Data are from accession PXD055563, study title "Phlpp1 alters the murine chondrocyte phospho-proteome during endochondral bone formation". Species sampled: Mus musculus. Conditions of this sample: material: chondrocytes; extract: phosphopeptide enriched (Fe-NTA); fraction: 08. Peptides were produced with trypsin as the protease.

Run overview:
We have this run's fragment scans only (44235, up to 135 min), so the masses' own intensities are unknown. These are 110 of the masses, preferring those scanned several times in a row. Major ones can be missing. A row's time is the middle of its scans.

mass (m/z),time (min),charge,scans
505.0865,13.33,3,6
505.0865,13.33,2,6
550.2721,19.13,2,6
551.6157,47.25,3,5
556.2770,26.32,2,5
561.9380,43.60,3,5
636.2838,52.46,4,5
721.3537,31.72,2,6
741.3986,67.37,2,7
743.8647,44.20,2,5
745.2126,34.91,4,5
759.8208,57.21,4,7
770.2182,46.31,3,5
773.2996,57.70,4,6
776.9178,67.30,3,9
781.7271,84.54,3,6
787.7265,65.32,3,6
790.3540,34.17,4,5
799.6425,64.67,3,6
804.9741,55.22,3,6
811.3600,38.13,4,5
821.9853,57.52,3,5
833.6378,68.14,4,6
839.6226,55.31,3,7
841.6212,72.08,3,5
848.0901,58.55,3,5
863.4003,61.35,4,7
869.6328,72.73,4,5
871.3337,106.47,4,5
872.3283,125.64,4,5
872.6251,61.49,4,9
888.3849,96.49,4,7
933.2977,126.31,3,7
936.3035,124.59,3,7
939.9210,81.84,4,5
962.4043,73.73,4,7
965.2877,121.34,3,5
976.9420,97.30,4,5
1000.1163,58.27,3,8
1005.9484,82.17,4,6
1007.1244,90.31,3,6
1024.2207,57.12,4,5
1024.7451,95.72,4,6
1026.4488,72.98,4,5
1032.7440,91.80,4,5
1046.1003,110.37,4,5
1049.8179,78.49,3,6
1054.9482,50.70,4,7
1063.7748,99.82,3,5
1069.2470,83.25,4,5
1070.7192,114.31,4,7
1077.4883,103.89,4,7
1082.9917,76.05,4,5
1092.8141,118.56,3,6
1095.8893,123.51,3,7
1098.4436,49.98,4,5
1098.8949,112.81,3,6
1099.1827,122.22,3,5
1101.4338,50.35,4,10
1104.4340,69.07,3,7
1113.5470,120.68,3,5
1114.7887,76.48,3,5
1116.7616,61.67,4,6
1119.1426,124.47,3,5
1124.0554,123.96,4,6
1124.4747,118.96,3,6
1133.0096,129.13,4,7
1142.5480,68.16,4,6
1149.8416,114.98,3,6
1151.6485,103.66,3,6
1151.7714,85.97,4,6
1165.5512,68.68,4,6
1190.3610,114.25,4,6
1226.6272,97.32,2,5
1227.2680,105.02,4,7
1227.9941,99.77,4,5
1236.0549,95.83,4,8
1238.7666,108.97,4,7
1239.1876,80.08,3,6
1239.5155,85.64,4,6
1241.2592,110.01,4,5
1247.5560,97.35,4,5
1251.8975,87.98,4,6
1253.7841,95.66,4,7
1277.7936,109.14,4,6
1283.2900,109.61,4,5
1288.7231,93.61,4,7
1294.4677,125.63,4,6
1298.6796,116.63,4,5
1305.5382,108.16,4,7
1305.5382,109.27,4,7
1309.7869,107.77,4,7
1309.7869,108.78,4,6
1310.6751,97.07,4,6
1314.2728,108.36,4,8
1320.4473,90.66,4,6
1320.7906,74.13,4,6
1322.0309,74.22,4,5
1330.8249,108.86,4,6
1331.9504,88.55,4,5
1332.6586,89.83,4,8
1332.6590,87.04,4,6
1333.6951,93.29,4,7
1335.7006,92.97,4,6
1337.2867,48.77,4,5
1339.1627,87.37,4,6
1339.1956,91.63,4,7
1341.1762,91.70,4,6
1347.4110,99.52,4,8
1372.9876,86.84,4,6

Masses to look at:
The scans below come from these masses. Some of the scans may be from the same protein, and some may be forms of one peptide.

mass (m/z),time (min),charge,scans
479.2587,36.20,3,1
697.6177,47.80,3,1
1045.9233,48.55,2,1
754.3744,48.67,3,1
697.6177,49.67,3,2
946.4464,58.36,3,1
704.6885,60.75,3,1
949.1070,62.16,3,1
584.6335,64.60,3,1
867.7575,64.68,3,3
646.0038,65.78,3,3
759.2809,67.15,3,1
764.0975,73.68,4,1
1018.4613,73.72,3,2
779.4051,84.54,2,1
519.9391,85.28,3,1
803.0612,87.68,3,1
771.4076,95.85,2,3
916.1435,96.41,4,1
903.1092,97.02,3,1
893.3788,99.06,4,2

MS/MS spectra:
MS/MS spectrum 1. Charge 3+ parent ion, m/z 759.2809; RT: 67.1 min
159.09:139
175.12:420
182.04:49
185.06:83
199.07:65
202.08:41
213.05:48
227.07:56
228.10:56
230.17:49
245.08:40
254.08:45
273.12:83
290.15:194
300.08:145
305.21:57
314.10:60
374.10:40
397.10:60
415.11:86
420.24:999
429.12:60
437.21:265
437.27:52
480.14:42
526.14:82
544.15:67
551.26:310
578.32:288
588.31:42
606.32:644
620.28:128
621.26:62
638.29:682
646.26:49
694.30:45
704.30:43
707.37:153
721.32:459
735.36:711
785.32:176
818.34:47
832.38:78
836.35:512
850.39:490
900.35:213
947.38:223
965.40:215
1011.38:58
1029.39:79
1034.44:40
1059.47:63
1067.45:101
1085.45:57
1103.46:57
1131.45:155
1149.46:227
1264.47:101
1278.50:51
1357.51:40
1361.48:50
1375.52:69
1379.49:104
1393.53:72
Best match: (+304.21)-DWEDDS(+79.97)DEDM(+15.99)SNFDR
ID confidence: near certain
Next best: nothing close
Source protein: Prostaglandin E synthase 3 (Ptges3, Q9R0Q7)
Interpreted peaks: 159.09 [Imm-W]; 175.12 [y1]; 202.08 [internal-SN]; 227.07 [internal-ED-H2O]; 245.08 [internal-ED]; 273.12 [y2-NH3]; 290.15 [y2]; 305.21 [whole tag]; 420.24 [b1]; 437.21 [y3]; 551.26 [y4]; 578.32 [a2]; 588.31 [b2-H2O]; 606.32 [b2]; 620.28 [y5-H2O]; 621.26 [y5-NH3]; 638.29 [y5]; 707.37 [a3]; 721.32 [y6-CH4SO]; 735.36 [b3]; 785.32 [y6]; 832.38 [b4-H2O]; 836.35 [y7-CH4SO]; 850.39 [b4]; 900.35 [y7]; 965.40 [y8-CH4SO]; 1011.38 [y8-H2O]; 1029.39 [y8]; 1034.44 [b6-H3PO4]; 1149.46 [b7-H3PO4]; 1278.50 [b8-H3PO4]; 1393.53 [b9-H3PO4]

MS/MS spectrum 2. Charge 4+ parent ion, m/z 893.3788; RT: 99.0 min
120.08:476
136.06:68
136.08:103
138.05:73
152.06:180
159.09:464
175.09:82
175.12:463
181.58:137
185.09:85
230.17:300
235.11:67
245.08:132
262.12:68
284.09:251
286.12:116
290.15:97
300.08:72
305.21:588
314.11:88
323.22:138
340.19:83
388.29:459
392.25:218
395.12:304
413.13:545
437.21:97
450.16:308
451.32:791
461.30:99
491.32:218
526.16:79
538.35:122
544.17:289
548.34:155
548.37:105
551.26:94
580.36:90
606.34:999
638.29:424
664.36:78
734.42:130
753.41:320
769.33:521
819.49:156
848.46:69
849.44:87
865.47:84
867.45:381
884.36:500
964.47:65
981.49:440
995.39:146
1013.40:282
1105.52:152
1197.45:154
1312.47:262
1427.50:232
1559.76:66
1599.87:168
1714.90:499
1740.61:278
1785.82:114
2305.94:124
Relative to scan 1, this peptide measures about 1294.67 Da heavier. The peaks in common include scan 1's y1, y2, y3, y4 and y5. Shifted by that mass: that scan's b1 to 1714.90 (b9 here).
Best match: (+304.21)-SVDFNNWK(+304.21)DW(+15.99)EDDS(+79.97)DEDMSNFDR
ID confidence: near certain
Next best: nothing close
Source protein: Prostaglandin E synthase 3 (Ptges3, Q9R0Q7)
Interpreted peaks: 120.08 [Imm-F]; 159.09 [Imm-W]; 175.12 [y1]; 245.08 [internal-ED]; 262.12 [internal-FN]; 290.15 [y2]; 305.21 [whole tag]; 392.25 [b1]; 437.21 [y3]; 491.32 [b2]; 548.34 [internal-K(+304.21)D]; 551.26 [y4]; 606.34 [b3]; 638.29 [y5]; 734.42 [internal-WK(+304.21)D]; 753.41 [b4]; 769.33 [y6]; 848.46 [internal-NWK(+304.21)D]; 849.44 [b5-H2O]; 867.45 [b5]; 884.36 [y7]; 964.47 [b6-NH3]; 981.49 [b6]; 995.39 [y8-H2O]; 1013.40 [y8]; 1197.45 [y10-H3PO4]; 1312.47 [y11-H3PO4]; 1427.50 [y12-H3PO4]; 1599.87 [b8]; 1714.90 [b9]; 2305.94 [y16-H3PO4]

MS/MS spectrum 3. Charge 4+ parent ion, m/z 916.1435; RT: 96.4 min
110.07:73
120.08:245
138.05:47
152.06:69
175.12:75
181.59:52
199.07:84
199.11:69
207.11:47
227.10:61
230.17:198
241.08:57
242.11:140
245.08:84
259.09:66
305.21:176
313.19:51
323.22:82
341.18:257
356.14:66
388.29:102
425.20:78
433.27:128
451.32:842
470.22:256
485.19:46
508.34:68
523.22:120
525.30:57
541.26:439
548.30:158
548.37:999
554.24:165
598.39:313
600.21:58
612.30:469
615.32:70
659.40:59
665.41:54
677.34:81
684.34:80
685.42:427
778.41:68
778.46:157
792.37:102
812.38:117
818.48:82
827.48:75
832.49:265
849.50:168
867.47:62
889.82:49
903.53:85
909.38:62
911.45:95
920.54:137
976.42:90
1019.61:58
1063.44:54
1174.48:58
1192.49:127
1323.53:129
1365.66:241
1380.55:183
Best match: (+304.21)-QDEDS(+79.97)DSEMGPPTEEPEEEDGAAFSFK(+304.21)
ID confidence: likely
Next best: (+304.21)-QDEDSDS(+79.97)EMGPPTEEPEEEDGAAFSFK(+304.21) - long shot
The doubt is over which residue is modified.
Source protein: Matrix-remodeling-associated protein 7 (Mxra7, Q9CZH7)
Interpreted peaks, taking the likeliest candidate: 120.08 [Imm-F]; 305.21 [whole tag]; 356.14 [internal-EEP]; 425.20 [internal-PPTE]; 433.27 [b1]; 451.32 [y1]; 485.19 [internal-EEPE]; 548.30 [b2]; 554.24 [internal-PPTEE]; 598.39 [y2]; 600.21 [internal-PEEED]; 677.34 [b3]; 685.42 [y3]; 792.37 [b4]; 832.49 [y4]; 903.53 [y5]; 976.42 [b6-H3PO4]; 1063.44 [b7-H3PO4]; 1192.49 [b8-H3PO4]; 1323.53 [b9-H3PO4]; 1380.55 [b10-H3PO4]

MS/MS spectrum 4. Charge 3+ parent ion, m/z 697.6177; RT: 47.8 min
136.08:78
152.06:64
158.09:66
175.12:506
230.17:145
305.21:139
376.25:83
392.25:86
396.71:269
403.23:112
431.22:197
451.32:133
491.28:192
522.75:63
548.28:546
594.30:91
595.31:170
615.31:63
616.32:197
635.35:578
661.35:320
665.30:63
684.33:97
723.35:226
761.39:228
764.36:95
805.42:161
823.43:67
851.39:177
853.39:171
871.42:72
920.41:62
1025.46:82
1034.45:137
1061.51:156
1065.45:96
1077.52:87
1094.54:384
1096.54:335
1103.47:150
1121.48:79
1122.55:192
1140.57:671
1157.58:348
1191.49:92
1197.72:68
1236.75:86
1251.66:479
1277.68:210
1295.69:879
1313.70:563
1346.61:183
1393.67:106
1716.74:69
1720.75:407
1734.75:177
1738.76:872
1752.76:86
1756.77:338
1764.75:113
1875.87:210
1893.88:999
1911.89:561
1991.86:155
Best match: (+304.21)-ERSDS(+79.97)GGS(+79.97)SSEPFER
ID confidence: likely
Next best: (+304.21)-ERS(+79.97)DSGGS(+79.97)SSEPFER - long shot
The doubt is over which residue is modified.
Source protein: Protein PRRC2A (Prrc2a, Q7TSC1)
Interpreted peaks, taking the likeliest candidate: 158.09 [y1-NH3]; 175.12 [y1]; 305.21 [whole tag]; 396.71 [b4²⁺]; 431.22 [b5-H3PO4²⁺]; 548.28 [y4]; 764.36 [y6]; 851.39 [y7]; 920.41 [y8-H3PO4]; 1034.45 [y10-H3PO4]

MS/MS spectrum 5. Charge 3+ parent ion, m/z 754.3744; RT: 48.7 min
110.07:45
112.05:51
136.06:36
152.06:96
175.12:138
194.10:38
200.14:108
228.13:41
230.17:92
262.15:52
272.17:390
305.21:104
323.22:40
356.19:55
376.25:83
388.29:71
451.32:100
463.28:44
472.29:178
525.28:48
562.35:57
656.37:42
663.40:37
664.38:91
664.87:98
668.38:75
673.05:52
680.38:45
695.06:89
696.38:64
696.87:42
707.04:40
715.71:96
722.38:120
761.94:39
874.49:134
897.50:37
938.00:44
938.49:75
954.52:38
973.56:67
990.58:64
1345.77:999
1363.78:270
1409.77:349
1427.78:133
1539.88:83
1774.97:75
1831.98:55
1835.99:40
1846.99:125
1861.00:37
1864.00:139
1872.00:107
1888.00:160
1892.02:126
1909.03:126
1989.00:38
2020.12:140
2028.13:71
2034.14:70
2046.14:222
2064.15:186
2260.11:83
Best match: (+304.21)-ASVTS(+79.97)TSTSK(+304.21)PSS(+79.97)PR
ID confidence: long shot
Next best: (+304.21)-ASVTSTSTS(+79.97)K(+304.21)PSS(+79.97)PR - long shot; (+304.21)-ASVTSTS(+79.97)TSK(+304.21)PSS(+79.97)PR - long shot; (+304.21)-ASVTST(+79.97)STSK(+304.21)PSS(+79.97)PR - long shot
The doubt is over which residue is modified.
Source protein: ubiquitinyl hydrolase 1 (Usp31, E9Q6Y8), if the peptide is right
Interpreted peaks, taking the likeliest candidate: 175.12 [y1]; 272.17 [y2]; 305.21 [whole tag]; 376.25 [b1]; 463.28 [b2]; 525.28 [y5-H3PO4]; 562.35 [b3]; 663.40 [b4]; 1989.00 [b14-H3PO4]

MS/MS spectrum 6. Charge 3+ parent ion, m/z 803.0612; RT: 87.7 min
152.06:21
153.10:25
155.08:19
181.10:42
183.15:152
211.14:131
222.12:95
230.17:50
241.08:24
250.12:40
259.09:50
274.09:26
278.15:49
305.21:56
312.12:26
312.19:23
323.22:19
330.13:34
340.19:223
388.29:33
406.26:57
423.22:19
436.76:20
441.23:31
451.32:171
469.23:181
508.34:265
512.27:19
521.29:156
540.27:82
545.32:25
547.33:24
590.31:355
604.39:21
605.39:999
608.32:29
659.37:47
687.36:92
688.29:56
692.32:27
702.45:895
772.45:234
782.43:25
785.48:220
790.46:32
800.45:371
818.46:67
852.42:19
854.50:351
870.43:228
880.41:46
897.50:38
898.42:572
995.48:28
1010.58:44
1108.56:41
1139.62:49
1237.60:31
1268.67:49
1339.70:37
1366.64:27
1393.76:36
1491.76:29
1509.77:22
Best match: (+304.21)-TDS(+79.97)PLPLEEAST(+79.97)PPGK(+304.21)
ID confidence: very likely
Next best: nothing close
Source protein: Transmembrane protein 115 (Tmem115, Q9WUH1)
Interpreted peaks: 155.08 [internal-PG]; 183.15 [internal-PL-CO]; 211.14 [internal-PL]; 241.08 [internal-EE-H2O]; 259.09 [internal-EE]; 305.21 [whole tag]; 312.12 [internal-EEA-H2O]; 330.13 [internal-EEA]; 340.19 [internal-PLE]; 406.26 [b1]; 436.76 [y6-H3PO4²⁺]; 451.32 [y1]; 469.23 [internal-PLEE]; 508.34 [y2]; 521.29 [b2]; 540.27 [internal-PLEEA]; 590.31 [b3-H3PO4]; 605.39 [y3]; 687.36 [b4-H3PO4]; 688.29 [b3]; 702.45 [y4]; 785.48 [y5-H3PO4]; 800.45 [b5-H3PO4]; 870.43 [a5]; 880.41 [b5-H2O]; 897.50 [b6-H3PO4]; 898.42 [b5]; 995.48 [b6]; 1010.58 [b7-H3PO4]; 1108.56 [b7]; 1139.62 [b8-H3PO4]; 1237.60 [b8]; 1268.67 [b9-H3PO4]; 1339.70 [b10-H3PO4]; 1366.64 [b9]

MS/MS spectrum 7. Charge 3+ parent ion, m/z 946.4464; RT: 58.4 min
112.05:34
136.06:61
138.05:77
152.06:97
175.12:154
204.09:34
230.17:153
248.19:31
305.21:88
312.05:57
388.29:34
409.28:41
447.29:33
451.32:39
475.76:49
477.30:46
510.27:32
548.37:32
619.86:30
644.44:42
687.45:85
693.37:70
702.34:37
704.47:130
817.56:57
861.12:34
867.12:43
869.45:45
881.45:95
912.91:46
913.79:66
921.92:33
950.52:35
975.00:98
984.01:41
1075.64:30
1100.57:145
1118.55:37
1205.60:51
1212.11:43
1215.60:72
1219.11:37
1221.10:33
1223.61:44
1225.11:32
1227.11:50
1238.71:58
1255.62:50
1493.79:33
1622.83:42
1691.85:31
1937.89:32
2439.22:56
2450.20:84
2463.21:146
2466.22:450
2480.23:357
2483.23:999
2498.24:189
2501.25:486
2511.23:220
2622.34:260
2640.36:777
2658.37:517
Best match: (+304.21)-TASETRS(+79.97)EGS(+79.97)EYEEIPK(+304.21)R
ID confidence: very likely
Next best: nothing close
Source protein: Protein PRRC2A (Prrc2a, Q7TSC1)
Interpreted peaks: 175.12 [y1]; 305.21 [whole tag]; 409.28 [y4²⁺]; 475.76 [b6²⁺]; 477.30 [b2]; 510.27 [b7-H3PO4²⁺]; 619.86 [y7²⁺]; 687.45 [y3-NH3]; 693.37 [b4]; 704.47 [y3]; 817.56 [y4]; 913.79 [prec-H3PO4³⁺]; 950.52 [b6]; 1075.64 [y6]; 1205.60 [b9-H3PO4]; 1238.71 [y7]; 1493.79 [y10-H3PO4]; 1622.83 [y11-H3PO4]

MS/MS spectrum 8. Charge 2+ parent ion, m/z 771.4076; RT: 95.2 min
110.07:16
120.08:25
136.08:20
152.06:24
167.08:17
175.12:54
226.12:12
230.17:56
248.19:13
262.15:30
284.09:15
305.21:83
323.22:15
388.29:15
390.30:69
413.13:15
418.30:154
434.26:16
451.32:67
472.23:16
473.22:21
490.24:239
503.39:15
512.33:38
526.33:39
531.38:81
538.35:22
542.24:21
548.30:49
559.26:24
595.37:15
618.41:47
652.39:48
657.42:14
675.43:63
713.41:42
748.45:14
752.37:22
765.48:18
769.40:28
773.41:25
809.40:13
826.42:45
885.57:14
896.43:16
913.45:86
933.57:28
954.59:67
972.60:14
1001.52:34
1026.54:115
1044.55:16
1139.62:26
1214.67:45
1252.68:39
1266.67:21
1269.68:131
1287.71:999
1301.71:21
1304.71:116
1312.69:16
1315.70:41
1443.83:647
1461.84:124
Best match: (+304.21)-LISGPLS(+79.97)PMSR
ID confidence: near certain
Next best: nothing close
Source protein: Protein PRRC2A (Prrc2a, Q7TSC1)
Interpreted peaks: 175.12 [y1]; 262.15 [y2]; 305.21 [whole tag]; 390.30 [a1]; 418.30 [b1]; 472.23 [y4-H2O]; 473.22 [y4-NH3]; 490.24 [y4]; 503.39 [a2]; 531.38 [b2]; 559.26 [y5-H3PO4]; 618.41 [b3]; 657.42 [b4-H2O]; 675.43 [b4]; 769.40 [y7-H3PO4]; 826.42 [y8-H3PO4]; 885.57 [b6]; 913.45 [y9-H3PO4]; 954.59 [b7-H3PO4]; 1026.54 [y10-H3PO4]

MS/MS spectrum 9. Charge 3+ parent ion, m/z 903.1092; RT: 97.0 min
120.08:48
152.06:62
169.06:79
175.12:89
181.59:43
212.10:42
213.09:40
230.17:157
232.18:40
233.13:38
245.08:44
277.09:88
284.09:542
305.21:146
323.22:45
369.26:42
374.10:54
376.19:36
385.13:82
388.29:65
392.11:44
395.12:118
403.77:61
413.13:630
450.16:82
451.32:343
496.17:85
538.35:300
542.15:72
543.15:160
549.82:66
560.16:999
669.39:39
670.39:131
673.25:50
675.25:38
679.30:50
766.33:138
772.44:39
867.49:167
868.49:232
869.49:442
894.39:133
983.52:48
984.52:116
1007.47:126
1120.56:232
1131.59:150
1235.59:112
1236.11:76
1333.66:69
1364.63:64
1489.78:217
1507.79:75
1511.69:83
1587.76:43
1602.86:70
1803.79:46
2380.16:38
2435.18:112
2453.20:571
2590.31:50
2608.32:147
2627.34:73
Best match: (+304.21)-K(+304.21)S(+79.97)YEFEDLLQSSSENSR
ID confidence: near certain
Next best: nothing close
Source protein: DENN domain-containing protein 2A (Dennd2a, Q8C4S8)
Interpreted peaks: 120.08 [Imm-F]; 175.12 [y1]; 305.21 [whole tag]; 369.26 [b1²⁺]; 376.19 [y3]; 403.77 [b2-H3PO4²⁺]; 549.82 [b4-H3PO4²⁺]; 679.30 [y6]; 766.33 [y7]; 894.39 [y8]; 1007.47 [y9]; 1120.56 [y10]; 1235.59 [y11]; 1364.63 [y12]; 1489.78 [b7-H3PO4]; 1511.69 [y13]; 1587.76 [b7]; 1602.86 [b8-H3PO4]; 1803.79 [y15]

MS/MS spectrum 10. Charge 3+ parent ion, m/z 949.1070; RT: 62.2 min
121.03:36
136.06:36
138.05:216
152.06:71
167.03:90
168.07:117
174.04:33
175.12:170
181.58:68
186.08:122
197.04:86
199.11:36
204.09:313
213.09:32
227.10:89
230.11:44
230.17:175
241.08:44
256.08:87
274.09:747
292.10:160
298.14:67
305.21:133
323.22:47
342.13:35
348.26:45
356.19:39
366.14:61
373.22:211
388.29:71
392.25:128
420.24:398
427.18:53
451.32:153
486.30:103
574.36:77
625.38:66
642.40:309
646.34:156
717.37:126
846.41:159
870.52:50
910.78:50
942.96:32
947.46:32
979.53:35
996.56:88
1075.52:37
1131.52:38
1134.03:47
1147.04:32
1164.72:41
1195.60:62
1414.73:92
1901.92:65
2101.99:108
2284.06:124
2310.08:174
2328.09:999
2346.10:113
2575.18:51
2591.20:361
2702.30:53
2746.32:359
Best match: (+304.21)-DPEAETQEETTSEGS(+79.97)IDRIPTR
ID confidence: likely
Next best: (+304.21)-DPEAETQEETTS(+79.97)EGSIDRIPTR - long shot
The doubt is over which residue is modified.
Source protein: Solute carrier family 45 member 4 (Slc45a4, Q0P5V9)
Interpreted peaks, taking the likeliest candidate: 175.12 [y1]; 199.11 [internal-PT]; 227.10 [internal-PE]; 230.11 [internal-TQ]; 298.14 [internal-PEA]; 305.21 [whole tag]; 356.19 [y3-NH3]; 373.22 [y3]; 392.25 [a1]; 420.24 [b1]; 427.18 [internal-PEAE]; 486.30 [y4]; 625.38 [y5-NH3]; 642.40 [y5]; 646.34 [b3]; 717.37 [b4]; 846.41 [b5]; 870.52 [y7]; 947.46 [b6]; 996.56 [y9-H3PO4]; 1075.52 [b7]; 1131.52 [b18-H3PO4²⁺]; 1414.73 [y13-H3PO4]; 1901.92 [y17-H3PO4]; 2101.99 [y19-H3PO4]; 2328.09 [y21-H3PO4]

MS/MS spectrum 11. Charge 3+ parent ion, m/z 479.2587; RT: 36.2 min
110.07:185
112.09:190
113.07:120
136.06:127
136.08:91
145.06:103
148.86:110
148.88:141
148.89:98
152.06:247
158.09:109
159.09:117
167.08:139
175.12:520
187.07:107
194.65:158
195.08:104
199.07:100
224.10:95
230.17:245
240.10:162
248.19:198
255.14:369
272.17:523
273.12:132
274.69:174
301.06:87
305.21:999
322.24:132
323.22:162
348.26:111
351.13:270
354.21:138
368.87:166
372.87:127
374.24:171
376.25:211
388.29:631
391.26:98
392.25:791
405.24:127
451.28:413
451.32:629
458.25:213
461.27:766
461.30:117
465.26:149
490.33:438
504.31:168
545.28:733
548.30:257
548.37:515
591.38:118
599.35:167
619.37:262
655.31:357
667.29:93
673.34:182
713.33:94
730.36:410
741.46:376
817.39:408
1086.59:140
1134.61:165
Best match: K(+304.21)GESGQSWPR
ID confidence: likely
Next best: (+304.21)-KGESGQSWPR - long shot
The doubt is over which residue is modified.
Source protein: Prostaglandin E synthase 3 (Ptges3, Q9R0Q7)
Interpreted peaks, taking the likeliest candidate: 112.09 [Imm-R-NH3]; 158.09 [y1-NH3]; 159.09 [Imm-W]; 175.12 [y1]; 255.14 [y2-NH3]; 272.17 [y2]; 273.12 [internal-SGQ]; 305.21 [whole tag]; 458.25 [y3]; 490.33 [b2]; 545.28 [y4]; 591.38 [a3]; 619.37 [b3]; 673.34 [y5]; 713.33 [y6-NH3]; 730.36 [y6]; 817.39 [y7]

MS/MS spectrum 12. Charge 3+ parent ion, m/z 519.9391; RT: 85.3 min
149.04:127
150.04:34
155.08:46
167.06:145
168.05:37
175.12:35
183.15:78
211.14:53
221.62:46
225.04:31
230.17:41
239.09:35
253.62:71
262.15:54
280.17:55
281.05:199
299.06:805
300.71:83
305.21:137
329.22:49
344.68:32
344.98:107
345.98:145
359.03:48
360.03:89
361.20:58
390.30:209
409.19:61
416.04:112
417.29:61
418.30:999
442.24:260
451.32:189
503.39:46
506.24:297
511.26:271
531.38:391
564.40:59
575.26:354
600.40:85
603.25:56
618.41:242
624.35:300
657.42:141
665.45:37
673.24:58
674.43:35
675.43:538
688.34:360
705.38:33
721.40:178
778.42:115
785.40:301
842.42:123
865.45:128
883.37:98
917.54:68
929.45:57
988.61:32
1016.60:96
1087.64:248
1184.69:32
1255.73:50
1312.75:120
Relative to scan 8, this peptide measures about 15.99 Da heavier. Recurring here: scan 8's b1, b2, b3, b4, y1 and y2. Moved by the same mass: that scan's y4 to 506.24.
Best match: (+304.21)-LISGPLS(+79.97)PM(+15.99)SR
ID confidence: near certain
Next best: nothing close
Source protein: Protein PRRC2A (Prrc2a, Q7TSC1)
Interpreted peaks: 155.08 [internal-GP]; 175.12 [y1]; 183.15 [internal-PL-CO]; 211.14 [internal-PL]; 221.62 [y4-CH4SO²⁺]; 253.62 [y4²⁺]; 262.15 [y2]; 305.21 [whole tag]; 344.68 [y6-H3PO4²⁺]; 390.30 [a1]; 409.19 [y3]; 418.30 [b1]; 442.24 [y4-CH4SO]; 503.39 [a2]; 506.24 [y4]; 531.38 [b2]; 575.26 [y5-H3PO4]; 600.40 [b3-H2O]; 618.41 [b3]; 657.42 [b4-H2O]; 673.24 [y5]; 675.43 [b4]; 688.34 [y6-H3PO4]; 785.40 [y7-H3PO4]; 842.42 [y8-H3PO4]; 883.37 [y7]; 929.45 [y9-H3PO4]

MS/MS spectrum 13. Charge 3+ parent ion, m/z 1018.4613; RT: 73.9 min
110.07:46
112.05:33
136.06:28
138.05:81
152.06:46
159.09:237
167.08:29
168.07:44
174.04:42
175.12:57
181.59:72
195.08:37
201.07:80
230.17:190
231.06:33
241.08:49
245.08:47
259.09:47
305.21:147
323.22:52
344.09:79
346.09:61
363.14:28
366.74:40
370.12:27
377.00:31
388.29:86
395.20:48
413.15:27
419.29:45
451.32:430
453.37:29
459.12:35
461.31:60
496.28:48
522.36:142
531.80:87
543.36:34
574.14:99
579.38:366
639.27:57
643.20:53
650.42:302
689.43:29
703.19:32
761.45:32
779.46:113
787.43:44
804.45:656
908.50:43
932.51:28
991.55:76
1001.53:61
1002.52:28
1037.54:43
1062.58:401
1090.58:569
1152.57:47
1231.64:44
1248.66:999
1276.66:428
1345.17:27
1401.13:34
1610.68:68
Best match: (+304.21)-RVEDQSAWPS(+79.97)MDDDEEEAGAK(+304.21)
ID confidence: near certain
Next best: nothing close
Source protein: Transmembrane protein 115 (Tmem115, Q9WUH1)
Interpreted peaks: 159.09 [Imm-W]; 231.06 [internal-DD]; 241.08 [internal-EE-H2O]; 245.08 [internal-ED]; 259.09 [internal-EE]; 305.21 [whole tag]; 346.09 [internal-DDD]; 451.32 [y1]; 461.31 [b1]; 522.36 [y2]; 543.36 [b2-NH3]; 579.38 [y3]; 650.42 [y4]; 689.43 [b3]; 761.45 [y5-H2O]; 779.46 [y5]; 787.43 [b4-NH3]; 804.45 [b4]; 908.50 [y6]; 932.51 [b5]; 1001.53 [b6-H2O]; 1002.52 [b6-NH3]; 1037.54 [y7]; 1062.58 [a7]; 1090.58 [b7]; 1152.57 [y8]; 1248.66 [a8]; 1276.66 [b8]

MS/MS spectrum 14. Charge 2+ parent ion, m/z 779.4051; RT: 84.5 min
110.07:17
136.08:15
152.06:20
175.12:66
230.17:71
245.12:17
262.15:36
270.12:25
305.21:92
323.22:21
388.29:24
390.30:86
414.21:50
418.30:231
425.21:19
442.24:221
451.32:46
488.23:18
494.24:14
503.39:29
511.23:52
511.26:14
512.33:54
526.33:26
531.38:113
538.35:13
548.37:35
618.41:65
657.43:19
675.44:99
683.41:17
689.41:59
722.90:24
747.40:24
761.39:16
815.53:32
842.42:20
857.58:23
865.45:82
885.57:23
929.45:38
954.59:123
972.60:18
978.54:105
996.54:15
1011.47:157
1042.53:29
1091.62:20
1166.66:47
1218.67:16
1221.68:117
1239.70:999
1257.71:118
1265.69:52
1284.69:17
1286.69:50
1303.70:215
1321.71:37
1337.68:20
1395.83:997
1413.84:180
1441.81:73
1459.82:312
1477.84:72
The same neutral mass as scan 12, at another charge. Shared peaks include that scan's b1, b2, b3, b4, y1 and y2.
Best match: (+304.21)-LISGPLS(+79.97)PM(+15.99)SR
ID confidence: near certain
Next best: nothing close
Source protein: Protein PRRC2A (Prrc2a, Q7TSC1)
Interpreted peaks: 175.12 [y1]; 245.12 [y2-NH3]; 262.15 [y2]; 305.21 [whole tag]; 390.30 [a1]; 418.30 [b1]; 442.24 [y4-CH4SO]; 488.23 [y4-H2O]; 503.39 [a2]; 531.38 [b2]; 618.41 [b3]; 657.43 [b4-H2O]; 675.44 [b4]; 747.40 [prec-CH4SO²⁺]; 842.42 [y8-H3PO4]; 857.58 [a6]; 885.57 [b6]; 929.45 [y9-H3PO4]; 954.59 [b7-H3PO4]; 1042.53 [y10-H3PO4]

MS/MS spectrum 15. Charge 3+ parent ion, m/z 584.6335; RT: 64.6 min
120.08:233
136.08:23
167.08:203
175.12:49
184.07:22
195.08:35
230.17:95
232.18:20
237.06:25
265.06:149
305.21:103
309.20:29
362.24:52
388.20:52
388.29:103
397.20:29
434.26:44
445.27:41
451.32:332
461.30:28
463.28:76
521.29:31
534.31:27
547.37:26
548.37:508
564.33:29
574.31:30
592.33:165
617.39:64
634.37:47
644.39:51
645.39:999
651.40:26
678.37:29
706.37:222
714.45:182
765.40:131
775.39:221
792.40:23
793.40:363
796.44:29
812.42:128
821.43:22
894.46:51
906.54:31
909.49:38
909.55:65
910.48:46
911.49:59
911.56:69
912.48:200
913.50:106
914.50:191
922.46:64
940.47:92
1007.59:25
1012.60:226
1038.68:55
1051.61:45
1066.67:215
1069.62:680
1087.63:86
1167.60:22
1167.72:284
Best match: (+304.21)-GTENSFPS(+79.97)PK(+304.21)
ID confidence: near certain
Next best: nothing close
Source protein: Nuclear distribution protein nudE-like 1 (Ndel1, Q9ERR1)
Interpreted peaks: 120.08 [Imm-F]; 305.21 [whole tag]; 309.20 [y3-H3PO4²⁺]; 362.24 [b1]; 445.27 [b2-H2O]; 451.32 [y1]; 463.28 [b2]; 548.37 [y2]; 564.33 [a3]; 574.31 [b3-H2O]; 592.33 [b3]; 617.39 [y3-H3PO4]; 678.37 [a4]; 706.37 [b4]; 714.45 [y4-H3PO4]; 765.40 [a5]; 775.39 [b5-H2O]; 793.40 [b5]; 812.42 [y4]; 912.48 [a6]; 922.46 [b6-H2O]; 940.47 [b6]

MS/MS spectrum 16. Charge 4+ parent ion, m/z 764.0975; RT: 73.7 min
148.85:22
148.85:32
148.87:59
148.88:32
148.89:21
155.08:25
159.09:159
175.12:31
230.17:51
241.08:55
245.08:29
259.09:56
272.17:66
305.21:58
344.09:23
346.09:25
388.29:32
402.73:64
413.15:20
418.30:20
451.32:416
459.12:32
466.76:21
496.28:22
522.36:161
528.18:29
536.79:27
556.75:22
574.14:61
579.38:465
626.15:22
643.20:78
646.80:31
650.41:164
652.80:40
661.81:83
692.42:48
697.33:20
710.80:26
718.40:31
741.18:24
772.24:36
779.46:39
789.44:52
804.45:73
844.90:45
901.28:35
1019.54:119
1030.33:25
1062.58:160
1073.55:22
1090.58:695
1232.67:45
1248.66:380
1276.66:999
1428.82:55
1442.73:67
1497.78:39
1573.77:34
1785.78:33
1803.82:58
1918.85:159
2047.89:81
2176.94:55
Same neutral mass as scan 13, in a different charge state and at about the same time. The peaks in common include that scan's b4, b7, b8, y1, y2, y3, y4 and y5.
Best match: (+304.21)-RVEDQSAWPS(+79.97)MDDDEEEAGAK(+304.21)
ID confidence: near certain
Next best: nothing close
Source protein: Transmembrane protein 115 (Tmem115, Q9WUH1)
Interpreted peaks: 159.09 [Imm-W]; 241.08 [internal-EE-H2O]; 245.08 [internal-ED]; 259.09 [internal-EE]; 305.21 [whole tag]; 346.09 [internal-DDD]; 402.73 [b4²⁺]; 451.32 [y1]; 466.76 [b5²⁺]; 522.36 [y2]; 536.79 [b7-H2O²⁺]; 579.38 [y3]; 626.15 [internal-PS(+79.97)MDD]; 650.41 [y4]; 741.18 [internal-PS(+79.97)MDDD]; 779.46 [y5]; 804.45 [b4]; 844.90 [b12-H3PO4²⁺]; 1019.54 [b6]; 1062.58 [a7]; 1073.55 [b7-NH3]; 1090.58 [b7]; 1248.66 [a8]; 1276.66 [b8]; 1442.73 [b10-H3PO4]; 1573.77 [b11-H3PO4]; 1803.82 [b13-H3PO4]; 1918.85 [b14-H3PO4]; 2047.89 [b15-H3PO4]; 2176.94 [b16-H3PO4]

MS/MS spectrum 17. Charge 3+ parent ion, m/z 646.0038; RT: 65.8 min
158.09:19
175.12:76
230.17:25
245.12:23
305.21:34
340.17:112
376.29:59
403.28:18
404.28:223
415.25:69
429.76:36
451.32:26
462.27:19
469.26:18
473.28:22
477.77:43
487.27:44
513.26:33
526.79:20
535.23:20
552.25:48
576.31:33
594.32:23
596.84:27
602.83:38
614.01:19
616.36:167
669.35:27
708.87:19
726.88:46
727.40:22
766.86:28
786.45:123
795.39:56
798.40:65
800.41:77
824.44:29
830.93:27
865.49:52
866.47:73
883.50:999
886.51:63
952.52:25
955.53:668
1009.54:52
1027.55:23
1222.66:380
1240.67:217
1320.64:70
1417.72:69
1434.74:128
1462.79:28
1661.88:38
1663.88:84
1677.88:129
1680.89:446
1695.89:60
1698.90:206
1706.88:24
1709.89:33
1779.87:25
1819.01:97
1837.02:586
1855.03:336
Best match: (+304.21)-VPN(+0.98)GRGS(+79.97)PPINSLSR
ID confidence: very likely
Next best: nothing close
Source protein: Solute carrier family 45 member 4 (Slc45a4, Q0P5V9)
Interpreted peaks: 158.09 [y1-NH3]; 175.12 [y1]; 245.12 [y2-NH3]; 305.21 [whole tag]; 376.29 [a1]; 404.28 [b1]; 415.25 [b5²⁺]; 462.27 [y4]; 526.79 [b8-H3PO4²⁺]; 576.31 [y5]; 616.36 [b3]; 669.35 [y13-H3PO4²⁺]; 766.86 [y14²⁺]; 786.45 [y7]; 865.49 [y8-H2O]; 866.47 [y8-NH3]; 883.50 [y8]; 886.51 [b6]; 952.52 [y9-H3PO4]; 955.53 [b7-H3PO4]; 1009.54 [y10-H3PO4]; 1222.66 [y12-H3PO4]; 1320.64 [y12]; 1434.74 [y14-H3PO4]

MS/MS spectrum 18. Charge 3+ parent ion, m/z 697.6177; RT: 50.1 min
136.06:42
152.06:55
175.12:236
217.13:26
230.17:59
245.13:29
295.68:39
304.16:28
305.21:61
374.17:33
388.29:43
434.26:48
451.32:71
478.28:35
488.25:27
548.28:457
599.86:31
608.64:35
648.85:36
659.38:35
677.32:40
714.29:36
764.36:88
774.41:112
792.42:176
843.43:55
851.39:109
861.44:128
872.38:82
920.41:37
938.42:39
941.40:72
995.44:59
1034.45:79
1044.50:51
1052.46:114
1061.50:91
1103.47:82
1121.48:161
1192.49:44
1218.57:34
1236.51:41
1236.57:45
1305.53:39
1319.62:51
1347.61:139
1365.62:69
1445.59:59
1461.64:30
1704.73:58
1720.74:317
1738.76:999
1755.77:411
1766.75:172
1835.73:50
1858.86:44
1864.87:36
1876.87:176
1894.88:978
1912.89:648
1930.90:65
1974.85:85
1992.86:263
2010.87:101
Best match: (+304.21)-ERS(+79.97)DS(+79.97)GGSSSEPFER
ID confidence: very likely
Next best: nothing close
Source protein: Protein PRRC2A (Prrc2a, Q7TSC1)
Interpreted peaks: 175.12 [y1]; 295.68 [b2²⁺]; 304.16 [y2]; 305.21 [whole tag]; 374.17 [y6-NH3²⁺]; 434.26 [b1]; 548.28 [y4]; 659.38 [b3-H3PO4]; 677.32 [y5]; 764.36 [y6]; 774.41 [b4-H3PO4]; 851.39 [y7]; 872.38 [b4]; 920.41 [y8-H2O]; 938.42 [y8]; 941.40 [b5-H3PO4]; 995.44 [y9]; 1034.45 [y10-H2O]; 1052.46 [y10]; 1121.48 [y11-H3PO4]; 1236.51 [y12-H3PO4]; 1445.59 [b11-H3PO4]

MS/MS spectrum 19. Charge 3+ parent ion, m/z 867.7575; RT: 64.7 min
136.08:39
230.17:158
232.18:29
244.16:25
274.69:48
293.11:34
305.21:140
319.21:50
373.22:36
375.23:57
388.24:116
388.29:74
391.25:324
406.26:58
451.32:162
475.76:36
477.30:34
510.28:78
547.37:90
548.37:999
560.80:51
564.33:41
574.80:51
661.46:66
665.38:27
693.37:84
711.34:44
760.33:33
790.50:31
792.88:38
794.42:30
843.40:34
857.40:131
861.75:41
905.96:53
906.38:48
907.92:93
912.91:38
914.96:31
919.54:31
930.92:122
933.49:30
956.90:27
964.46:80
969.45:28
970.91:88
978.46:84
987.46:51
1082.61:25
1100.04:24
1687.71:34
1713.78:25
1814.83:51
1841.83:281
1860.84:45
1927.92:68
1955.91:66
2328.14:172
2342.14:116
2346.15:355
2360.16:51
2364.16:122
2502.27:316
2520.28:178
Relative to scan 7, this peptide measures about 236.07 Da lighter. The peaks in common include scan 7's b2, b4 and b6²⁺.
Best match: (+304.21)-TASETRS(+79.97)EGSEYEEIPK(+304.21)
ID confidence: near certain
Next best: nothing close
Source protein: Protein PRRC2A (Prrc2a, Q7TSC1)
Interpreted peaks: 136.08 [Imm-Y]; 274.69 [y2²⁺]; 293.11 [internal-EY]; 305.21 [whole tag]; 406.26 [b1]; 451.32 [y1]; 475.76 [b6²⁺]; 477.30 [b2]; 510.28 [b7-H3PO4²⁺]; 548.37 [y2]; 564.33 [b3]; 574.80 [b8-H3PO4²⁺]; 661.46 [y3]; 665.38 [a4]; 693.37 [b4]; 711.34 [b11-H3PO4²⁺]; 760.33 [b11²⁺]; 790.50 [y4]; 792.88 [b12-H3PO4²⁺]; 794.42 [b5]; 857.40 [b13-H3PO4²⁺]; 861.75 [prec-H2O³⁺]; 905.96 [y13-H3PO4²⁺]; 906.38 [b13²⁺]; 919.54 [y5]; 933.49 [b6-NH3]; 970.91 [b14²⁺]; 978.46 [b15-H3PO4²⁺]; 1082.61 [y6]; 1713.78 [b13-H3PO4]; 1955.91 [b15-H3PO4]

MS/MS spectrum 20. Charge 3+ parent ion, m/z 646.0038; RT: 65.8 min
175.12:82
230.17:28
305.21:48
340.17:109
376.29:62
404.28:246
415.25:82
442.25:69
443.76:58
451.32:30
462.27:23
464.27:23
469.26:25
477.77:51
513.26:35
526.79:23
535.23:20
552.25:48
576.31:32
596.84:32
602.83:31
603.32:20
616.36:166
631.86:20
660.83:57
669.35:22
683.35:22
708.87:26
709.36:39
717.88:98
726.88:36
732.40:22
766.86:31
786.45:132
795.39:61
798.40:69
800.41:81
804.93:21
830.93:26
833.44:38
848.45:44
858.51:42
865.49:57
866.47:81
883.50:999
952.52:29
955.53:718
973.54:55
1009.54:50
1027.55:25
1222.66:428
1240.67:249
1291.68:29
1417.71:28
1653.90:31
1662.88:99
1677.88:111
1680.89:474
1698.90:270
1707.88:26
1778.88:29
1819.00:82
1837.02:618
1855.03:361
Same precursor as scan 17 and at about the same time. Recurring here: that scan's b3, b5²⁺, y1, y4, y5, y7, y8 and y14²⁺.
Best match: (+304.21)-VPN(+0.98)GRGS(+79.97)PPINSLSR
ID confidence: very likely
Next best: nothing close
Source protein: Solute carrier family 45 member 4 (Slc45a4, Q0P5V9)
Interpreted peaks: 175.12 [y1]; 305.21 [whole tag]; 376.29 [a1]; 404.28 [b1]; 415.25 [b5²⁺]; 442.25 [y8²⁺]; 443.76 [b6²⁺]; 462.27 [y4]; 526.79 [b8-H3PO4²⁺]; 576.31 [y5]; 616.36 [b3]; 631.86 [b10-H3PO4²⁺]; 660.83 [y12²⁺]; 669.35 [y13-H3PO4²⁺]; 717.88 [y14-H3PO4²⁺]; 732.40 [b12-H3PO4²⁺]; 766.86 [y14²⁺]; 786.45 [y7]; 865.49 [y8-H2O]; 866.47 [y8-NH3]; 883.50 [y8]; 952.52 [y9-H3PO4]; 955.53 [b7-H3PO4]; 1009.54 [y10-H3PO4]; 1222.66 [y12-H3PO4]

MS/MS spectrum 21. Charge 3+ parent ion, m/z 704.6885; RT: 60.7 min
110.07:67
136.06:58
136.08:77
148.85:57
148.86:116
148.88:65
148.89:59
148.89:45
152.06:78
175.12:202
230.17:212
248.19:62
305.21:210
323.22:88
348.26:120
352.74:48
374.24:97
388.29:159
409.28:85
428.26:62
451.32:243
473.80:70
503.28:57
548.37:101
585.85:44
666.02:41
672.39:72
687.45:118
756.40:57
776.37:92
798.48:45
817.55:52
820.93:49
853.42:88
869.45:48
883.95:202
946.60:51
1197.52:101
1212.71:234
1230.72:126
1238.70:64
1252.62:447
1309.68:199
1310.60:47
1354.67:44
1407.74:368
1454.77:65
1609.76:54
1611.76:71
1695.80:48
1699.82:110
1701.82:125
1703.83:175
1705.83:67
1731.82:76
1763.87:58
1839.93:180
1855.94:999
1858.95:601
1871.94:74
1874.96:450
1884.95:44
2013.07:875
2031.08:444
Compared with scan 7, the neutral mass is about 725.27 Da lighter. The peaks in common include scan 7's y1, y4, y4²⁺ and y7.
Best match: (+304.21)-S(+79.97)EGSEYEEIPK(+304.21)R
ID confidence: toss-up
Next best: (+304.21)-S(+79.97)EGSEYEELPK(+304.21)R - long shot
The I/L forms fit the peaks equally well.
Source protein: Protein PRRC2A (Prrc2a, Q7TSC1)
Interpreted peaks, taking the likeliest candidate: 136.08 [Imm-Y]; 175.12 [y1]; 305.21 [whole tag]; 352.74 [y3²⁺]; 409.28 [y4²⁺]; 473.80 [y5²⁺]; 503.28 [b2-H3PO4]; 687.45 [y3-NH3]; 756.40 [y10²⁺]; 776.37 [b5-H3PO4]; 817.55 [y4]; 820.93 [y11²⁺]; 946.60 [y5]; 1197.52 [b8-H3PO4]; 1238.70 [y7]; 1310.60 [b9-H3PO4]; 1454.77 [y9]

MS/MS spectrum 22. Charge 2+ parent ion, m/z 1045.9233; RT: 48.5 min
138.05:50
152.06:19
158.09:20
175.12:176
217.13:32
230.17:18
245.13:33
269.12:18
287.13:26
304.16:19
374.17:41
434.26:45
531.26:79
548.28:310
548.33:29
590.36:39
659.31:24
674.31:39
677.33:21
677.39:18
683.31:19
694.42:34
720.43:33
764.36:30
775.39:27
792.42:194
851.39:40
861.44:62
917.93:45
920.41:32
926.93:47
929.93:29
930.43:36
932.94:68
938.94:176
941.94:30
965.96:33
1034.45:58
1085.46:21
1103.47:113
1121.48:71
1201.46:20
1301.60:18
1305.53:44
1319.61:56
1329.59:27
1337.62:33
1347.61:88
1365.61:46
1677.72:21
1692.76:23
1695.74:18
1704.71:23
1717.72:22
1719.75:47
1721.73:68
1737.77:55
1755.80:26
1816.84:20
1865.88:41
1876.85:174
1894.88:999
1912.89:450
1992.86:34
Same neutral mass as scan 18, in a different charge state, but 2 min earlier. A modification may sit on another residue here, which would move the fragments between the two sites. Recurring here: scan 18's b1, y1, y2, y4, y5, y6 and y7.
Best match: (+304.21)-ERSDS(+79.97)GGS(+79.97)SSEPFER
ID confidence: very likely
Next best: nothing close
Source protein: Protein PRRC2A (Prrc2a, Q7TSC1)
Interpreted peaks: 158.09 [y1-NH3]; 175.12 [y1]; 287.13 [y2-NH3]; 304.16 [y2]; 374.17 [internal-EPF]; 434.26 [b1]; 531.26 [y4-NH3]; 548.28 [y4]; 590.36 [b2]; 659.31 [y5-H2O]; 677.33 [y5]; 677.39 [b3]; 764.36 [y6]; 775.39 [b4-NH3]; 792.42 [b4]; 851.39 [y7]; 861.44 [b5-H3PO4]; 920.41 [y8-H3PO4]; 1034.45 [y10-H3PO4]

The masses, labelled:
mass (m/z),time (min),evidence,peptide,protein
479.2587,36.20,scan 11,K(+304.21)GESGQSWPR (site uncertain),Ptges3
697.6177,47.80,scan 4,(+304.21)-ERSDS(+79.97)GGS(+79.97)SSEPFER (site uncertain),Prrc2a
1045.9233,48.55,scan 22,(+304.21)-ERSDS(+79.97)GGS(+79.97)SSEPFER,Prrc2a
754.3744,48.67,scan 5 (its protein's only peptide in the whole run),(+304.21)-ASVTS(+79.97)TSTSK(+304.21)PSS(+79.97)PR (only a guess),"Usp31, if the peptide is right (rests on one peptide)"
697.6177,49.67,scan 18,(+304.21)-ERS(+79.97)DS(+79.97)GGSSSEPFER,Prrc2a
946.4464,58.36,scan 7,(+304.21)-TASETRS(+79.97)EGS(+79.97)EYEEIPK(+304.21)R,Prrc2a
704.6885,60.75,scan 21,(+304.21)-S(+79.97)EGSEYEEIPK(+304.21)R (I or L uncertain),Prrc2a
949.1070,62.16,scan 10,(+304.21)-DPEAETQEETTSEGS(+79.97)IDRIPTR (site uncertain),Slc45a4
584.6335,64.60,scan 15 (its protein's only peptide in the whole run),(+304.21)-GTENSFPS(+79.97)PK(+304.21),Ndel1 (rests on one peptide)
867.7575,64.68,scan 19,(+304.21)-TASETRS(+79.97)EGSEYEEIPK(+304.21),Prrc2a
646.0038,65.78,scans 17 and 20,(+304.21)-VPN(+0.98)GRGS(+79.97)PPINSLSR,Slc45a4
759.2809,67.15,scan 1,(+304.21)-DWEDDS(+79.97)DEDM(+15.99)SNFDR,Ptges3
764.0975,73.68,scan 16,(+304.21)-RVEDQSAWPS(+79.97)MDDDEEEAGAK(+304.21),Tmem115
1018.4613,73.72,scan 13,(+304.21)-RVEDQSAWPS(+79.97)MDDDEEEAGAK(+304.21),Tmem115
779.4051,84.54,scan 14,(+304.21)-LISGPLS(+79.97)PM(+15.99)SR,Prrc2a
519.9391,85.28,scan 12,(+304.21)-LISGPLS(+79.97)PM(+15.99)SR,Prrc2a
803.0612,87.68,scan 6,(+304.21)-TDS(+79.97)PLPLEEAST(+79.97)PPGK(+304.21),Tmem115
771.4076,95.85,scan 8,(+304.21)-LISGPLS(+79.97)PMSR,Prrc2a
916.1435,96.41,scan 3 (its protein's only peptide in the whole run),(+304.21)-QDEDS(+79.97)DSEMGPPTEEPEEEDGAAFSFK(+304.21) (site uncertain),Mxra7 (rests on one peptide)
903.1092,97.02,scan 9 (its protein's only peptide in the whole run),(+304.21)-K(+304.21)S(+79.97)YEFEDLLQSSSENSR,Dennd2a (rests on one peptide)
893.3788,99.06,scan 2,(+304.21)-SVDFNNWK(+304.21)DW(+15.99)EDDS(+79.97)DEDMSNFDR,Ptges3

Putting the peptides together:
- Scans 1, 2 and 11: 3 peptides of Prostaglandin E synthase 3 (Ptges3, Q9R0Q7). These scans cover residues 79-88 and 100-122 of its 160 residues.
- Scans 4, 7, 8, 12, 14, 18, 19, 21 and 22: 5 peptides of Protein PRRC2A (Prrc2a, Q7TSC1). These scans cover residues 757-771, 1081-1098 and 1211-1221 of its 2158 residues.
- Scans 6, 13 and 16: 2 peptides of Transmembrane protein 115 (Tmem115, Q9WUH1). These scans cover residues 297-333 of its 350 residues.
- Scans 10, 17 and 20: 2 peptides of Solute carrier family 45 member 4 (Slc45a4, Q0P5V9). These scans cover residues 30-51 and 402-416 of its 785 residues.